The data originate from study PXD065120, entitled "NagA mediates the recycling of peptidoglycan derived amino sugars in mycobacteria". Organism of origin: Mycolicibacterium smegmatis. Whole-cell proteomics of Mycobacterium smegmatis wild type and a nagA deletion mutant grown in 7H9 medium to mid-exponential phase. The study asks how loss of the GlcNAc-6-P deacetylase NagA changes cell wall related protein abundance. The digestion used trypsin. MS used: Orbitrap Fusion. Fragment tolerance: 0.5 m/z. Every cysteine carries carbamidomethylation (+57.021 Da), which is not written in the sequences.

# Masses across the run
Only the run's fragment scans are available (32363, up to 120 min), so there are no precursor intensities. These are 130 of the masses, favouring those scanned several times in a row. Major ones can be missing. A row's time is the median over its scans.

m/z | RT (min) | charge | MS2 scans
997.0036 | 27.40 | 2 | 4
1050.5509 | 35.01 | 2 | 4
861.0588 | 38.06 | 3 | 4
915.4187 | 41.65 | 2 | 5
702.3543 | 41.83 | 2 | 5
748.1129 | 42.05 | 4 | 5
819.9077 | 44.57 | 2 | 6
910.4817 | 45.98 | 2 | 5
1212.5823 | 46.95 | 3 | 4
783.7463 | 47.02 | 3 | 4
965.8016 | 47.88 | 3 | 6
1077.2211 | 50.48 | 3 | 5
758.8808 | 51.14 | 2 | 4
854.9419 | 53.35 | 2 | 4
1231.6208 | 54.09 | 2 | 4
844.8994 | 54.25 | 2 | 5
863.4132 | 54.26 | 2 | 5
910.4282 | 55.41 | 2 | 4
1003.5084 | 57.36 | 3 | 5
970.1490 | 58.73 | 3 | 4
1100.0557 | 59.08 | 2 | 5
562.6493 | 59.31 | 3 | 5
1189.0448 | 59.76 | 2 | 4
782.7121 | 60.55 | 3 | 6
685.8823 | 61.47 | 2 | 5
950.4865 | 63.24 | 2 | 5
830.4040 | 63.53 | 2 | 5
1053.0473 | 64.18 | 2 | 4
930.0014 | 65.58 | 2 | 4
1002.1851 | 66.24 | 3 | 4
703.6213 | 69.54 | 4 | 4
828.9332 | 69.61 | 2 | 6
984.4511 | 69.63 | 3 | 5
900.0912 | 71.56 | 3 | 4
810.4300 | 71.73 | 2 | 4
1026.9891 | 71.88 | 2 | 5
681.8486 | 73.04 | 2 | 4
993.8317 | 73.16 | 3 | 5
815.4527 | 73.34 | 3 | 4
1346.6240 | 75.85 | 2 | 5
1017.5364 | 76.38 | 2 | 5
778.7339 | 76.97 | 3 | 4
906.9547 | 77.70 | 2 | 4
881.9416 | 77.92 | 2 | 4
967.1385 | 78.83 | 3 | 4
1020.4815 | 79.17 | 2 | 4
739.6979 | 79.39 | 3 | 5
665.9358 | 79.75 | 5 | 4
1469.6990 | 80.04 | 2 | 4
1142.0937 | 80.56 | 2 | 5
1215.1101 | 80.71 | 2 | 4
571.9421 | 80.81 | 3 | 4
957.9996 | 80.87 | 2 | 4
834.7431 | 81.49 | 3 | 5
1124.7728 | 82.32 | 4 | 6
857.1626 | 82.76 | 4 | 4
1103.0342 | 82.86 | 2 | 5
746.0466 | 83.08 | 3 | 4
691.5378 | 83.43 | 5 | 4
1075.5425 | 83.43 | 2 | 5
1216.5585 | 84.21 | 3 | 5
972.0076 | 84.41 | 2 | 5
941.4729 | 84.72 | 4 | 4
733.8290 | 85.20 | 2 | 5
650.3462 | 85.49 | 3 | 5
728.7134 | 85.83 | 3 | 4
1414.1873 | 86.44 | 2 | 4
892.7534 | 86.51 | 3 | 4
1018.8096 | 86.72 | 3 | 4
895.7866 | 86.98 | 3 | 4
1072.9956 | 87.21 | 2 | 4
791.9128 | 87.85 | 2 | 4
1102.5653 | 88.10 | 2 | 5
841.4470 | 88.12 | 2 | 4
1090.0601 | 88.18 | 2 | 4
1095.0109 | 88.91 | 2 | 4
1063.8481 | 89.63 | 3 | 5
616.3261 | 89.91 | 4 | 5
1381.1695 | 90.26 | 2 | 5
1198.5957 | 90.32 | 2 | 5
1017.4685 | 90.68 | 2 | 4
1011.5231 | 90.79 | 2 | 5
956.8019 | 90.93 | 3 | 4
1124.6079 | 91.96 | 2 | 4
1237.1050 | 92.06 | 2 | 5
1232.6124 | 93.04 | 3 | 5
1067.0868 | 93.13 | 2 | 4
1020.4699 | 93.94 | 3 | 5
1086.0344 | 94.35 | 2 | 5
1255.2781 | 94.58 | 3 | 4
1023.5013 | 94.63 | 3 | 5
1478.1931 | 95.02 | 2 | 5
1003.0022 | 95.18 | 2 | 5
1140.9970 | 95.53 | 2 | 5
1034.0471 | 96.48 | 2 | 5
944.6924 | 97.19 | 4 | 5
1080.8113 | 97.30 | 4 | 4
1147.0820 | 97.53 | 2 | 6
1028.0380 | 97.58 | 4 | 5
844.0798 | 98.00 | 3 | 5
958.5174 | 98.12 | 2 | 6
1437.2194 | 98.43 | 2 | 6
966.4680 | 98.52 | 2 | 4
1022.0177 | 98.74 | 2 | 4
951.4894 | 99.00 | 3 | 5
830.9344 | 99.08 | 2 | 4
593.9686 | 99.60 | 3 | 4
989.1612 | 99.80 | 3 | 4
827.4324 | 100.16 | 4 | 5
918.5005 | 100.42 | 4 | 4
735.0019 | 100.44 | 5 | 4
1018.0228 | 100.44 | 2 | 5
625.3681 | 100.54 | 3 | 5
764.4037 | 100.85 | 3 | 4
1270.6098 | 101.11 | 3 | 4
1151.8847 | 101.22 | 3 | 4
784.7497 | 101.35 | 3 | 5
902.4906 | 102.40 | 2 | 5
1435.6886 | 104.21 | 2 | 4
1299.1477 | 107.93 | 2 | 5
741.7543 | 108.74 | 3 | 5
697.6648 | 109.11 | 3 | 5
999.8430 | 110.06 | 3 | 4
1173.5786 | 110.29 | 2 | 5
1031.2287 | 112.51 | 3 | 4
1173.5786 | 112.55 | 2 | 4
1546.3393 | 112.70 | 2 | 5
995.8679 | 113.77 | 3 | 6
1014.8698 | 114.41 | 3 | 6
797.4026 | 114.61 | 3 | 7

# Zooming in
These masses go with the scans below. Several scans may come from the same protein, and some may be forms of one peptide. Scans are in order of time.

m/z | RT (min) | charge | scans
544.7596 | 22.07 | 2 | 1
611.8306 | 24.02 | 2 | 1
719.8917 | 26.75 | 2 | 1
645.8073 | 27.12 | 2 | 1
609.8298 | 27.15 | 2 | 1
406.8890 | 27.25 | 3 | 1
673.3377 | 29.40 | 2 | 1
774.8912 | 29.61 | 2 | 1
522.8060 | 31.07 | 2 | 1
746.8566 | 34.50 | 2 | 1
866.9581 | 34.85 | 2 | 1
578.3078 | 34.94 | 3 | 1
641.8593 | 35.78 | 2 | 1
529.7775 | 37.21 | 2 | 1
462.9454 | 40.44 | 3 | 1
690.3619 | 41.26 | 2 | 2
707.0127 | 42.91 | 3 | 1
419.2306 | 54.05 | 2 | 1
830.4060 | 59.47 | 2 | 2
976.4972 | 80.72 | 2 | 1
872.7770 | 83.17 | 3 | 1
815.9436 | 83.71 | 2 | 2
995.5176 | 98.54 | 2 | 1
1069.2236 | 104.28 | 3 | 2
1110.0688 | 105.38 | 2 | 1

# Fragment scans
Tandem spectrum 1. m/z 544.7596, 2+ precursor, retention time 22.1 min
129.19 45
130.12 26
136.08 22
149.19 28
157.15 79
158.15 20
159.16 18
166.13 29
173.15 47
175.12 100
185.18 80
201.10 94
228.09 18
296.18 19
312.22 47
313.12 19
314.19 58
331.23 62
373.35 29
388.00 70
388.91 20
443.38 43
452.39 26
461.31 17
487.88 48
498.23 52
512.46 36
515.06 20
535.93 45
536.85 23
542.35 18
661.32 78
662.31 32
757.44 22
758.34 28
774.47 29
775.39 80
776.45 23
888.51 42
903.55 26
Putative peptide: AELNYGEHR (almost certain, 99%)
Explained peaks:
  136.08 Imm-Y
  157.15 y1-H2O
  173.15 a2
  175.12 y1
  201.10 b2
  296.18 b3-H2O
  312.22 y2
  314.19 b3
  331.23 y5 2+
  498.23 y4
  535.93 parent-H2O 2+
  661.32 y5
  662.31 y5 13C
  757.44 y6-H2O
  758.34 y6-NH3
  775.39 y6
  776.45 y6 13C
  888.51 y7

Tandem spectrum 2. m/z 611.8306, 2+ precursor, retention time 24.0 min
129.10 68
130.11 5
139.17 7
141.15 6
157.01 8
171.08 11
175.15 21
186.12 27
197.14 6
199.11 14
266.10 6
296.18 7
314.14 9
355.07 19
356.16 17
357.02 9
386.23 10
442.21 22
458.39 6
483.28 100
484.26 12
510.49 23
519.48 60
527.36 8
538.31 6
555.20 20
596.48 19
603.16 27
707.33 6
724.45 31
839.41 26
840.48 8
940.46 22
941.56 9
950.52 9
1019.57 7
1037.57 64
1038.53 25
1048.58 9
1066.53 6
Putative peptide: GKPTDQLPGPGR (almost certain, 99%)
Explained peaks:
  157.01 y1-H2O
  175.15 y1
  186.12 b2
  266.10 b3-NH3
  314.14 b6 2+
  386.23 y4
  483.28 y5
  484.26 y5 13C
  510.49 y10-H2O 2+
  519.48 y10 2+
  596.48 y6
  603.16 parent-H2O 2+
  707.33 y7-NH3
  724.45 y7
  839.41 y8
  840.48 y8 13C
  940.46 y9
  941.56 y9 13C
  1019.57 y10-H2O
  1037.57 y10
  1038.53 y10 13C
  1048.58 b11

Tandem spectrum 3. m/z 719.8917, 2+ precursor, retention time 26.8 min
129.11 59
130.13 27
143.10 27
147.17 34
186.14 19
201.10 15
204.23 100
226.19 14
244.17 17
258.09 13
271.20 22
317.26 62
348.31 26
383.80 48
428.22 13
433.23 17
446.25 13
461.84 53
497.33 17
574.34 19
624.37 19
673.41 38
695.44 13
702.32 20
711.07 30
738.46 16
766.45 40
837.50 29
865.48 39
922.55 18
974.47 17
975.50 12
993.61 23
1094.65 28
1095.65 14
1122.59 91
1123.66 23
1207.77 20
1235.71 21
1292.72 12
Putative peptide: RNPGAQAAVGAELGK (almost certain, 99%)
Explained peaks:
  129.11 a1 or y1-H2O
  147.17 y1
  186.14 y2-H2O
  204.23 y2
  271.20 b2
  317.26 y3
  348.31 b7 2+
  383.80 b8 2+
  428.22 y4-H2O
  433.23 b9 2+
  446.25 y4
  461.84 b10 2+
  497.33 b11 2+
  574.34 y6
  624.37 b6
  673.41 y7
  695.44 b7
  711.07 parent-H2O 2+
  738.46 a8
  766.45 b8
  837.50 a9
  865.48 b9
  922.55 b10
  993.61 b11
  1094.65 a12
  1122.59 b12
  1123.66 b12 13C
  1235.71 b13
  1292.72 b14

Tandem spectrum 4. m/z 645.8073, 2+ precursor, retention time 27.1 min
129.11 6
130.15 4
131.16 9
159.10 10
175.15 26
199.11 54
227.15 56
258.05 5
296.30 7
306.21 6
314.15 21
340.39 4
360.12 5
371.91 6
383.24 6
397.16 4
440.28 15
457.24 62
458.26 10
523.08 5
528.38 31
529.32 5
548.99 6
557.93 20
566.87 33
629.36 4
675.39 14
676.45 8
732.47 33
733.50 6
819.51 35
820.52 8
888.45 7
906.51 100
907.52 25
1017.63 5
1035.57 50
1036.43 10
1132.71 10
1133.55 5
Putative peptide: SAPESSGFAPGQR (almost certain, 99%)
Explained peaks:
  131.16 a2
  159.10 b2
  175.15 y1
  440.28 y4-NH3
  457.24 y4
  458.26 y4 13C
  528.38 y5
  529.32 y5 13C
  557.93 y11-H2O 2+
  566.87 y11 2+
  675.39 y6
  676.45 y6 13C
  732.47 y7
  733.50 y7 13C
  819.51 y8
  820.52 y8 13C
  888.45 y9-H2O
  906.51 y9
  907.52 y9 13C
  1017.63 y10-H2O
  1035.57 y10
  1036.43 y10 13C
  1132.71 y11
  1133.55 y11 13C

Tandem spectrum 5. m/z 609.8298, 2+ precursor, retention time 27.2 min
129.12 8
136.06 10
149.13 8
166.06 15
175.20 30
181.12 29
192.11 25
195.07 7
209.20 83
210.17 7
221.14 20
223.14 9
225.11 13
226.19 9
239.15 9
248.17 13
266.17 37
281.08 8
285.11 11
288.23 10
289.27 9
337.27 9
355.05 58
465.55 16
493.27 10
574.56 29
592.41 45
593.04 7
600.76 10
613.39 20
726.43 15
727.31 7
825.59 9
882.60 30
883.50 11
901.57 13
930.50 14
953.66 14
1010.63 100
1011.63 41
Putative peptide: AHGAGVIAMVHR (almost certain, 99%)
Explained peaks:
  175.20 y1
  181.12 a2
  192.11 b2-NH3
  209.20 b2
  248.17 b3-H2O
  266.17 b3
  337.27 b4
  493.27 b6
  574.56 y11 2+
  600.76 parent-H2O 2+
  613.39 y5
  726.43 y6
  727.31 y6 13C
  825.59 y7
  882.60 y8
  883.50 y8 13C
  953.66 y9
  1010.63 y10
  1011.63 y10 13C

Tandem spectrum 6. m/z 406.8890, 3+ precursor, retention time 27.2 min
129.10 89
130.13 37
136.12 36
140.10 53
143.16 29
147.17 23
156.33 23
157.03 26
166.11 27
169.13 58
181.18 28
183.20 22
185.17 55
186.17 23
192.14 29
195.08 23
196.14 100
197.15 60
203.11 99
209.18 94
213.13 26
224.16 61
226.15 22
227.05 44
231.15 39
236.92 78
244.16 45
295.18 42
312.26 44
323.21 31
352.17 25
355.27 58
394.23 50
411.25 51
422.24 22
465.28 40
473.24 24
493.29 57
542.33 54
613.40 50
Same neutral mass as scan 5, in a different charge state and at about the same time. The peaks in common include scan 5's b2, b6 and y5.
Putative peptide: AHGAGVIAMVHR (almost certain, 99%)
Explained peaks:
  169.13 b4 2+
  181.18 a2
  209.18 b2
  312.26 y2
  394.23 b5
  411.25 y3
  493.29 b6
  542.33 y4
  613.40 y5

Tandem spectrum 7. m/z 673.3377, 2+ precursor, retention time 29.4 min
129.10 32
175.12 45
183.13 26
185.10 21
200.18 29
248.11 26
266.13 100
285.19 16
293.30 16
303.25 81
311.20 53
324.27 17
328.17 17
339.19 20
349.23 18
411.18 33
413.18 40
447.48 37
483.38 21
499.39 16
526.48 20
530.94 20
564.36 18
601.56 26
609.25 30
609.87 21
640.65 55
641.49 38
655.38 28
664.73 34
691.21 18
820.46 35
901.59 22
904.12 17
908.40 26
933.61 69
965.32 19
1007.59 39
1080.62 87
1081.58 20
Putative peptide: GAHFIELCDKR (almost certain, 99%)
Explained peaks:
  129.10 b2
  175.12 y1
  248.11 b3-H2O
  266.13 b3
  285.19 y2-H2O
  303.25 y2
  328.17 b6 2+
  411.18 y6 2+
  413.18 b4
  609.25 y9 2+
  655.38 b6
  664.73 parent-H2O 2+
  820.46 y6
  933.61 y7
  1080.62 y8
  1081.58 y8 13C

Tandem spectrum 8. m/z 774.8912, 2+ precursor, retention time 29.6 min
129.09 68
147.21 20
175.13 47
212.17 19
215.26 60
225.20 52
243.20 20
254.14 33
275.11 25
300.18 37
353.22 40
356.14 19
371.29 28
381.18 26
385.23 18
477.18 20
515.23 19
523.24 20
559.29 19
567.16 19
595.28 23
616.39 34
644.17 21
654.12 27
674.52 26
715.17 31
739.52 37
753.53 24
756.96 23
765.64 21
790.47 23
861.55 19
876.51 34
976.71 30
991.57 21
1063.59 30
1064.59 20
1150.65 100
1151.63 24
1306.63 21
Putative peptide: ELGVSSDASADEIKK (almost certain, 99%)
Explained peaks:
  129.09 y1-H2O
  147.21 y1
  215.26 a2
  225.20 b2-H2O
  243.20 b2
  275.11 y2
  300.18 b3
  371.29 a4 or y3-NH3
  381.18 b4-H2O
  616.39 y12-H2O 2+
  654.12 y13 2+
  790.47 y7
  861.55 y8
  976.71 y9
  1063.59 y10
  1064.59 y10 13C
  1150.65 y11
  1151.63 y11 13C
  1306.63 y13

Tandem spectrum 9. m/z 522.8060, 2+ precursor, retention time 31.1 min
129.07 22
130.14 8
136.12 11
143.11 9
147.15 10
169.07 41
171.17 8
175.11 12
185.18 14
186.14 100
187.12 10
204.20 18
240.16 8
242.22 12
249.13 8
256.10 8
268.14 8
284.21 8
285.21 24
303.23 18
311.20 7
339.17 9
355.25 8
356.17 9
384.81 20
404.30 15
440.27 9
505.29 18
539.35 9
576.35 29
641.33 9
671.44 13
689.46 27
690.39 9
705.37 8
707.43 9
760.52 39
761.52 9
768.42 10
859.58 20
Putative peptide: GQVAIATTVGK (almost certain, 99%)
Explained peaks:
  129.07 y1-H2O
  147.15 y1
  169.07 b2-NH3
  186.14 b2
  204.20 y2
  268.14 b3-NH3
  285.21 b3
  303.23 y3
  339.17 b4-NH3
  356.17 b4
  404.30 y4
  505.29 y5
  576.35 y6
  641.33 b7
  671.44 y7-H2O
  689.46 y7
  690.39 y7 13C
  760.52 y8
  761.52 y8 13C
  859.58 y9

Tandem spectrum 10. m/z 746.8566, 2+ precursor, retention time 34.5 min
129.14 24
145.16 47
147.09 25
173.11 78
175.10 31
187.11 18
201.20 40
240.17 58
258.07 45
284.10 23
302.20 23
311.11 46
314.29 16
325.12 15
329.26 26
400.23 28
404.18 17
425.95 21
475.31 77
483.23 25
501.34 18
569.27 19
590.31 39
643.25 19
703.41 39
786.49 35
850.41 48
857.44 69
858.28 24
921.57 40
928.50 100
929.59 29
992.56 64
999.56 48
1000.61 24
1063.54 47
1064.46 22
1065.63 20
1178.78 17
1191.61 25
Putative peptide: TAEQAAAM(ox)LDAGATR (almost certain, 99%)
Explained peaks:
  145.16 a2
  173.11 b2
  175.10 y1
  284.10 b3-H2O
  302.20 b3
  329.26 y3-H2O
  404.18 y4
  425.95 y8 2+
  475.31 y5
  483.23 b5-H2O
  501.34 b5
  590.31 y6
  643.25 b7
  703.41 y7
  850.41 y8
  921.57 y9
  992.56 y10
  1063.54 y11
  1064.46 y11 13C
  1191.61 y12

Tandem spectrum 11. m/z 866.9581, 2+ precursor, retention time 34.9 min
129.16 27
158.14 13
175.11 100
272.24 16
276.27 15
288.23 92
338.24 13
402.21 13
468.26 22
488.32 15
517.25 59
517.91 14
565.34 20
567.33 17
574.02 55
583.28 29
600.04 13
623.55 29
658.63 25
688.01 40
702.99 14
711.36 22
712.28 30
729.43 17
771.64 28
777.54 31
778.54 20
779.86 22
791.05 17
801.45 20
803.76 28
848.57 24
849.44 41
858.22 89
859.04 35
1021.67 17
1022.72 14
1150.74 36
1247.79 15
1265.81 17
Putative peptide: SSHRDEHLALVAELR (almost certain, 99%)
Explained peaks:
  158.14 y1-NH3
  175.11 y1 or b2
  288.23 y2
  468.26 b4
  488.32 y4
  517.25 b9 2+
  565.34 b5-H2O
  574.02 b10 2+
  583.28 b5
  623.55 b11 2+
  711.36 y12 2+
  712.28 b6
  779.86 y13 2+ or b14 2+
  849.44 b7
  858.22 parent-H2O 2+
  1021.67 y9
  1022.72 y9 13C
  1150.74 y10
  1247.79 y11-H2O
  1265.81 y11

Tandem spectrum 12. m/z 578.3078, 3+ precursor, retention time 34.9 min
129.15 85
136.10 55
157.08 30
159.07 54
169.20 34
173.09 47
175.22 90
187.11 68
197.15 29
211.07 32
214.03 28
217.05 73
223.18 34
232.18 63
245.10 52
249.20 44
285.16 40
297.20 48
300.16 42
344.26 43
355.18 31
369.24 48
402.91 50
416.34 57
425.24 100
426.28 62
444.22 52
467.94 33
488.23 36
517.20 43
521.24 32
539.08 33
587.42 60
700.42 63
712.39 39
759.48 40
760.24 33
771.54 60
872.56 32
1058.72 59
Same neutral mass as scan 11, in a different charge state and at about the same time. Recurring here: that scan's b6, b9 2+ and y4.
Putative peptide: SSHRDEHLALVAELR (almost certain, 99%)
Explained peaks:
  175.22 y1
  425.24 b7 2+
  488.23 y4
  517.20 b9 2+
  587.42 y5
  700.42 y6
  712.39 b6
  771.54 y7

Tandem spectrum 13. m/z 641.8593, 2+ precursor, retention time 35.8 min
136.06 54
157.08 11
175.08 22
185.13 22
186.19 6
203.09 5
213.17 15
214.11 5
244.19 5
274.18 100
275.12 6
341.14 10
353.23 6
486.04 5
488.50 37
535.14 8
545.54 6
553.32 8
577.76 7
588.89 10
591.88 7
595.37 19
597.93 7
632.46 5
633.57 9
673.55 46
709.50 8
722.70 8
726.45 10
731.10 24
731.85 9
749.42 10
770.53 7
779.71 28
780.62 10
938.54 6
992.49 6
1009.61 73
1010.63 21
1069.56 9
Putative peptide: RVEELVPADVR (highly likely, 90%)
Explained peaks:
  157.08 y1-H2O
  175.08 y1
  274.18 y2
  709.50 b6-NH3
  726.45 b6
  992.49 b9-NH3
  1009.61 b9
  1010.63 b9 13C

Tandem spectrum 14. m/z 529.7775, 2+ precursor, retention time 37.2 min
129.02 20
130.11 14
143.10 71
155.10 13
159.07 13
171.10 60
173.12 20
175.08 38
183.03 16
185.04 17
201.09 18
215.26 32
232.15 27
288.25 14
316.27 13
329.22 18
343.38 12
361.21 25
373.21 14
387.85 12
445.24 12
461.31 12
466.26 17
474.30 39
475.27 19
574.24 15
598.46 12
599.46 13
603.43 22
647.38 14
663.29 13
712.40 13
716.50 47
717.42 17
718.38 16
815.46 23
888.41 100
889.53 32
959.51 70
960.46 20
Putative peptide: VAGDLELGER (almost certain, 99%)
Explained peaks:
  143.10 a2
  171.10 b2
  175.08 y1
  361.21 y3
  474.30 y4
  603.43 y5
  716.50 y6
  717.42 y6 13C
  888.41 y8
  889.53 y8 13C
  959.51 y9
  960.46 y9 13C

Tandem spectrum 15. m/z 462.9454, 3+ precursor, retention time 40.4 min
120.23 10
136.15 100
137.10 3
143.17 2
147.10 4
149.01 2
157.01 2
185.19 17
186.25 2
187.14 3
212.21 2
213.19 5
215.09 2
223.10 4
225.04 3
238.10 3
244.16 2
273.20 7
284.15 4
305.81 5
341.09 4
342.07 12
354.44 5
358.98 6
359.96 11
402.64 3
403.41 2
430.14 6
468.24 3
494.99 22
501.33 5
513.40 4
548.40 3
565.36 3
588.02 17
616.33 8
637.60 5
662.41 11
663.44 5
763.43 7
Putative peptide: LVADGLRPPPPVR (almost certain, 99%)
Explained peaks:
  185.19 a2
  213.19 b2
  284.15 b3
  468.24 y4
  494.99 y9 2+
  565.36 y5
  588.02 y11 2+
  637.60 y12 2+
  662.41 y6
  663.44 y6 13C

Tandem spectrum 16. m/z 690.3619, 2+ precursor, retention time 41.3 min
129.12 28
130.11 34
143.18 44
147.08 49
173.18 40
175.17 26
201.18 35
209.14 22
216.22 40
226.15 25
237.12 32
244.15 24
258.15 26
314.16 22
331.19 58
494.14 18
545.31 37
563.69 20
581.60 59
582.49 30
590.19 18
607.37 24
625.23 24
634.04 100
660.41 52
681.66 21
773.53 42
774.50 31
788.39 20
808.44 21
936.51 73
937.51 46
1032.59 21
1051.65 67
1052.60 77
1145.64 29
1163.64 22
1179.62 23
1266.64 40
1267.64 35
Putative peptide: ISQDYIDRLEK (almost certain, 99%)
Explained peaks:
  129.12 y1-H2O
  130.11 y1-NH3
  147.08 y1
  173.18 a2
  201.18 b2
  258.15 y2-H2O
  545.31 y4
  590.19 b5-NH3 or y9 2+
  607.37 b5
  634.04 y10 2+
  660.41 y5
  681.66 parent-H2O 2+
  773.53 y6
  936.51 y7
  937.51 y7 13C
  1051.65 y8
  1179.62 y9
  1266.64 y10
  1267.64 y10 13C

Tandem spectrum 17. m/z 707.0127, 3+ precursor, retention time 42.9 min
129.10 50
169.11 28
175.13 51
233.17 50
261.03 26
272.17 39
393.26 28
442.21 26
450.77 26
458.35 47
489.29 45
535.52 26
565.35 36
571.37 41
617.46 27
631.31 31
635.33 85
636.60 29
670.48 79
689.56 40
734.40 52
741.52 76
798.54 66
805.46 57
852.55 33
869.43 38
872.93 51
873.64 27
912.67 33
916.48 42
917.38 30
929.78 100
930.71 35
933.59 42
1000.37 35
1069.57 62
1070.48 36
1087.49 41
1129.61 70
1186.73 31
Putative peptide: TSTGFHPSGGASVQAVEIM(ox)AR (almost certain, 99%)
Explained peaks:
  175.13 y1
  272.17 b3-H2O
  393.26 y3
  535.52 b12-H2O 2+
  617.46 y5-H2O
  631.31 b6
  635.33 y5
  734.40 y6
  805.46 y7
  933.59 y8
  1000.37 b11
  1087.49 b12

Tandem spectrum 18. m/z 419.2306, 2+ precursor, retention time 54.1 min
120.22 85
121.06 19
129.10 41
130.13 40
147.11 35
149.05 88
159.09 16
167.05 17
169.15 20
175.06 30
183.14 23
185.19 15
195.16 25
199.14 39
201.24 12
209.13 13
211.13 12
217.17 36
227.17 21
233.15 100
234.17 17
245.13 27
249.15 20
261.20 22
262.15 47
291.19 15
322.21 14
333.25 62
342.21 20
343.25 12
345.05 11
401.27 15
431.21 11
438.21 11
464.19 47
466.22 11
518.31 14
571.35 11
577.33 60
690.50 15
Putative peptide: FLLMADK (almost certain, 99%)
Explained peaks:
  129.10 y1-H2O
  147.11 y1
  233.15 a2
  245.13 y2-NH3
  261.20 b2
  262.15 y2
  333.25 y3
  464.19 y4
  577.33 y5
  690.50 y6

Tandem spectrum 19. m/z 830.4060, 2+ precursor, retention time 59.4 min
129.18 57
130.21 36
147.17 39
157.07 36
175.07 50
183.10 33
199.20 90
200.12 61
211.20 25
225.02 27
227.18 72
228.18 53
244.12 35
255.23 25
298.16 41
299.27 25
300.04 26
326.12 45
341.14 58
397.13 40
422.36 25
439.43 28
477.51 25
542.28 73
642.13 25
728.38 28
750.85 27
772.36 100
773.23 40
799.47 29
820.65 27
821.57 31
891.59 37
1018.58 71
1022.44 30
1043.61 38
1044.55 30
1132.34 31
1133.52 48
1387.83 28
Putative peptide: APEVIQMYADGPSGPK (almost certain, 99%)
Explained peaks:
  129.18 y1-H2O
  147.17 y1
  244.12 y2
  298.16 b3
  397.13 b4
  542.28 y6
  728.38 y8
  821.57 parent-H2O 2+
  891.59 y9
  1022.44 y10

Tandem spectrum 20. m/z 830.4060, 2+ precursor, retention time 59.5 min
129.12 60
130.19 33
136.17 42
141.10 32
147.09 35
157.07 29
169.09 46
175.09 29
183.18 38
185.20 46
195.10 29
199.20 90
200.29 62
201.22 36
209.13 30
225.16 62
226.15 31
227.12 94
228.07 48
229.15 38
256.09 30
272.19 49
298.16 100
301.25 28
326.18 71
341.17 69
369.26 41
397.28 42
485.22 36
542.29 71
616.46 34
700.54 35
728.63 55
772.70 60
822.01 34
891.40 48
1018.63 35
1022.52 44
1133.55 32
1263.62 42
Same precursor as scan 19 and at about the same time. Recurring here: scan 19's b3, b4, y1, y6, y9 and y10.
Putative peptide: APEVIQMYADGPSGPK (almost certain, 99%)
Explained peaks:
  129.12 y1-H2O
  136.17 Imm-Y
  141.10 a2
  147.09 y1
  169.09 b2
  298.16 b3
  301.25 y3
  369.26 a4
  397.28 b4
  485.22 y5
  542.29 y6
  891.40 y9
  1022.52 y10
  1263.62 y12

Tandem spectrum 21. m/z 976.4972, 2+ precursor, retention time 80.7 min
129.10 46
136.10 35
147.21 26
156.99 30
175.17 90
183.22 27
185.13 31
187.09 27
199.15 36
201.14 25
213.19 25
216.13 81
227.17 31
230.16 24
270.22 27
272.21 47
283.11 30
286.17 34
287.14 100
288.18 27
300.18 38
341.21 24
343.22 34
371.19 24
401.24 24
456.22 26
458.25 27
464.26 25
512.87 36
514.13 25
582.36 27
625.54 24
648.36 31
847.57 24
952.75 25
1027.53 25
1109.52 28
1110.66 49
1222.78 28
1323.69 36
Putative peptide: TNAIGTATINEAFYAAAPR (almost certain, 99%)
Explained peaks:
  136.10 Imm-Y
  175.17 y1
  199.15 b2-NH3
  216.13 b2
  270.22 b3-NH3
  272.21 y2
  287.14 b3
  343.22 y3
  648.36 y6
  1109.52 y10
  1222.78 y11
  1323.69 y12

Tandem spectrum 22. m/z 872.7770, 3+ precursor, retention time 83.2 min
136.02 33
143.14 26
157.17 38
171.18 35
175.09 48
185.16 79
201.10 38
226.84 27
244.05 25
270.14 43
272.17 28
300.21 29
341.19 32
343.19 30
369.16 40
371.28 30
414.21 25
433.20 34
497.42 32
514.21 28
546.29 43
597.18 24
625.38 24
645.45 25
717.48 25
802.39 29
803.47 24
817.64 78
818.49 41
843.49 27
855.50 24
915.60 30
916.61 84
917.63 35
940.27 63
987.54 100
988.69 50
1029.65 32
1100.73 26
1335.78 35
Putative peptide: PGDVQQLPTLSEHDQQALQAWVR (highly likely, 90%)
Explained peaks:
  157.17 y1-H2O
  175.09 y1
  270.14 b3
  369.16 b4
  497.42 b5
  514.21 y4-NH3
  597.18 a6
  625.38 b6
  843.49 y7
  940.27 y16 2+

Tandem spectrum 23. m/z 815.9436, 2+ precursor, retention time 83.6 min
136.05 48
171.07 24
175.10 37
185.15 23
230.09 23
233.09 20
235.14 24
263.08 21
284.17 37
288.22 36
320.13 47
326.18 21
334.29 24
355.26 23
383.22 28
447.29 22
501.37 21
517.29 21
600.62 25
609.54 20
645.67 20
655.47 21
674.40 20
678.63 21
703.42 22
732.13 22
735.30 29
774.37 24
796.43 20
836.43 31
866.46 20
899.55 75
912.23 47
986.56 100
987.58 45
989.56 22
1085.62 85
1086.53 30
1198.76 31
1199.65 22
Putative peptide: VYGLLVSPVGEDLNR (almost certain, 99%)
Explained peaks:
  136.05 Imm-Y
  175.10 y1
  235.14 a2
  263.08 b2
  320.13 b3
  517.29 y4
  703.42 y6
  899.55 y8
  986.56 y9
  987.58 y9 13C
  1085.62 y10
  1086.53 y10 13C
  1198.76 y11
  1199.65 y11 13C

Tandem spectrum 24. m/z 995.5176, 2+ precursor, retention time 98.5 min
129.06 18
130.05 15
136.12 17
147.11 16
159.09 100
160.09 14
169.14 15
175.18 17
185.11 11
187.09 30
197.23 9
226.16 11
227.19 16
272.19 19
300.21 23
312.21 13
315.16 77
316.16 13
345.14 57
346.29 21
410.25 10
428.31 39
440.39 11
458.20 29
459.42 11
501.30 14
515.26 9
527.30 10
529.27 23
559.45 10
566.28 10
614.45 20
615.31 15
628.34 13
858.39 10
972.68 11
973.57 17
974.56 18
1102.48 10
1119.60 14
Putative peptide: SAWIAVNEFGDSVSVLPAK (almost certain, 99%)
Explained peaks:
  129.06 y1-H2O
  147.11 y1
  315.16 y3
  345.14 b3
  410.25 y4-H2O
  428.31 y4
  458.20 b4
  501.30 a5
  527.30 y5
  529.27 b5
  614.45 y6
  628.34 b6
  1119.60 y11

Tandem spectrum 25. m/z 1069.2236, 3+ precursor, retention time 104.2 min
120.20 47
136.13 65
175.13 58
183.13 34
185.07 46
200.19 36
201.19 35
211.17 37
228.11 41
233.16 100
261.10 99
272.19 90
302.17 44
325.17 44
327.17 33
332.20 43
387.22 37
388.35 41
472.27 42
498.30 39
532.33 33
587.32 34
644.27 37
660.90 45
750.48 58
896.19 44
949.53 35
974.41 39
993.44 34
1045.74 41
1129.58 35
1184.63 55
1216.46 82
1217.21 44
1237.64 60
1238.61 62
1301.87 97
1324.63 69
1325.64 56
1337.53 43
Putative peptide: LFATTAGLGTLASVIHTAGVSPSMGDAEYVIR (highly likely, 90%)
Explained peaks:
  120.20 Imm-F
  136.13 Imm-Y
  175.13 y1
  233.16 a2
  261.10 b2
  332.20 b3
  387.22 y3
  532.33 y4-H2O
  587.32 b6-H2O
  750.48 y6
  1216.46 y24 2+
  1237.64 y11
  1324.63 y12
  1325.64 y12 13C

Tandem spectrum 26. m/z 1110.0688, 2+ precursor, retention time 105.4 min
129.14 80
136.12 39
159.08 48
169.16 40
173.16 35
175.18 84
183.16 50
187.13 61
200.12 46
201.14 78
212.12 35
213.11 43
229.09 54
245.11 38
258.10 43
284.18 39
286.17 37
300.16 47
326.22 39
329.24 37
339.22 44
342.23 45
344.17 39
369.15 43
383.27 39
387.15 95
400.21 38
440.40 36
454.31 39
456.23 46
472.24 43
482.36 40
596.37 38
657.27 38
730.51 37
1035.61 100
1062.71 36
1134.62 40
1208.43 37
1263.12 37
Putative peptide: TAVDIAQTVDAVGGELNAFTAR (about even, 60%)
Explained peaks:
  173.16 b2
  175.18 y1
  369.15 b4-H2O
  387.15 b4
  482.36 b5-H2O
  1035.61 y10
  1134.62 y11

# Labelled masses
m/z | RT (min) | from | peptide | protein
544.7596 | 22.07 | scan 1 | AELNYGEHR | Zinc protease PepR (I7G0G1)
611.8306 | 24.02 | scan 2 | GKPTDQLPGPGR | glnE
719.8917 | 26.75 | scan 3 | RNPGAQAAVGAELGK | Oxidoreductase, zinc-binding dehydrogenase family protein (A0QNM5)
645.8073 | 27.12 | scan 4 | SAPESSGFAPGQR | Oxidoreductase, zinc-binding dehydrogenase family protein (A0QNM5)
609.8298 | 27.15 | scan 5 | AHGAGVIAMVHR | Oxidoreductase, zinc-binding dehydrogenase family protein (A0QNM5)
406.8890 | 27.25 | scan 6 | AHGAGVIAMVHR | Oxidoreductase, zinc-binding dehydrogenase family protein (A0QNM5)
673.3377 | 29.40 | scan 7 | GAHFIELCDKR | Carboxyl transferase domain protein (A0R1D9)
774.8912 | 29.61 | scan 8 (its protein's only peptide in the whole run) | ELGVSSDASADEIKK | dnaJ (rests on one peptide)
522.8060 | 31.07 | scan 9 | GQVAIATTVGK | Putative gluconeogenesis factor (I7G8D5)
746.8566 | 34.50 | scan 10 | TAEQAAAM(ox)LDAGATR | deoC
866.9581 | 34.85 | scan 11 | SSHRDEHLALVAELR | Carboxyl transferase domain protein (A0R1D9)
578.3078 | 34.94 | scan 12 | SSHRDEHLALVAELR | Carboxyl transferase domain protein (A0R1D9)
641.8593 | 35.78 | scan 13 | RVEELVPADVR | glnE
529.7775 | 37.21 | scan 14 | VAGDLELGER | glnE
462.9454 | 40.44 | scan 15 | LVADGLRPPPPVR | Oxidoreductase, zinc-binding dehydrogenase family protein (A0QNM5)
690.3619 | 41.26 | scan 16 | ISQDYIDRLEK | Corrinoid adenosyltransferase (I7GD68)
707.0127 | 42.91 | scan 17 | TSTGFHPSGGASVQAVEIM(ox)AR | deoC
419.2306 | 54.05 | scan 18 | FLLMADK | glnE
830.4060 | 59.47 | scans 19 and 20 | APEVIQMYADGPSGPK | glnE
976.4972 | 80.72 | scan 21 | TNAIGTATINEAFYAAAPR | Short-chain dehydrogenase/reductase SDR (I7FVG4)
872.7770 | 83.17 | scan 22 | PGDVQQLPTLSEHDQQALQAWVR | Aminoglycoside phosphotransferase (A0QR69)
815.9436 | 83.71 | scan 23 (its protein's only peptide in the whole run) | VYGLLVSPVGEDLNR | Rhamnose catabolism operon transcriptional regulator (A0QQ15) (rests on one peptide)
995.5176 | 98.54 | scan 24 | SAWIAVNEFGDSVSVLPAK | Corrinoid adenosyltransferase (I7GD68)
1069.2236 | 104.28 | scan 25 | LFATTAGLGTLASVIHTAGVSPSMGDAEYVIR | Short-chain dehydrogenase/reductase SDR (I7FVG4)
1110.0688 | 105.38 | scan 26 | TAVDIAQTVDAVGGELNAFTAR (uncertain) | Zinc protease PepR (I7G0G1), if the peptide is right

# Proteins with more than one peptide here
- Scans 2, 13, 14, 18, 19 and 20: 5 peptides of Bifunctional glutamine synthetase adenylyltransferase/adenylyl-removing enzyme (glnE, A0R082). These scans cover residues 347-357, 614-629, 821-837 and 948-959 of its 999 residues.
- Scans 3, 4, 5, 6 and 15: 4 peptides of Oxidoreductase, zinc-binding dehydrogenase family protein (MSMEG_0097, A0QNM5). These scans cover residues 70-82, 160-171 and 268-295 of its 321 residues.
- Scans 7, 11 and 12: 2 peptides of Carboxyl transferase domain protein (MSMEG_4717, A0R1D9). These scans cover residues 2-16 and 342-352 of its 513 residues.
- Scans 10 and 17: 2 peptides of Deoxyribose-phosphate aldolase (deoC, I7F743). These scans cover residues 161-181 and 197-211 of its 227 residues.
- Scans 16 and 24: 2 peptides of Corrinoid adenosyltransferase (MSMEI_4806, I7GD68). These scans cover residues 92-102 and 142-160 of its 190 residues.
- Scans 21 and 25: 2 peptides of Short-chain dehydrogenase/reductase SDR (MSMEI_6482, I7FVG4). These scans cover residues 68-118 of its 281 residues.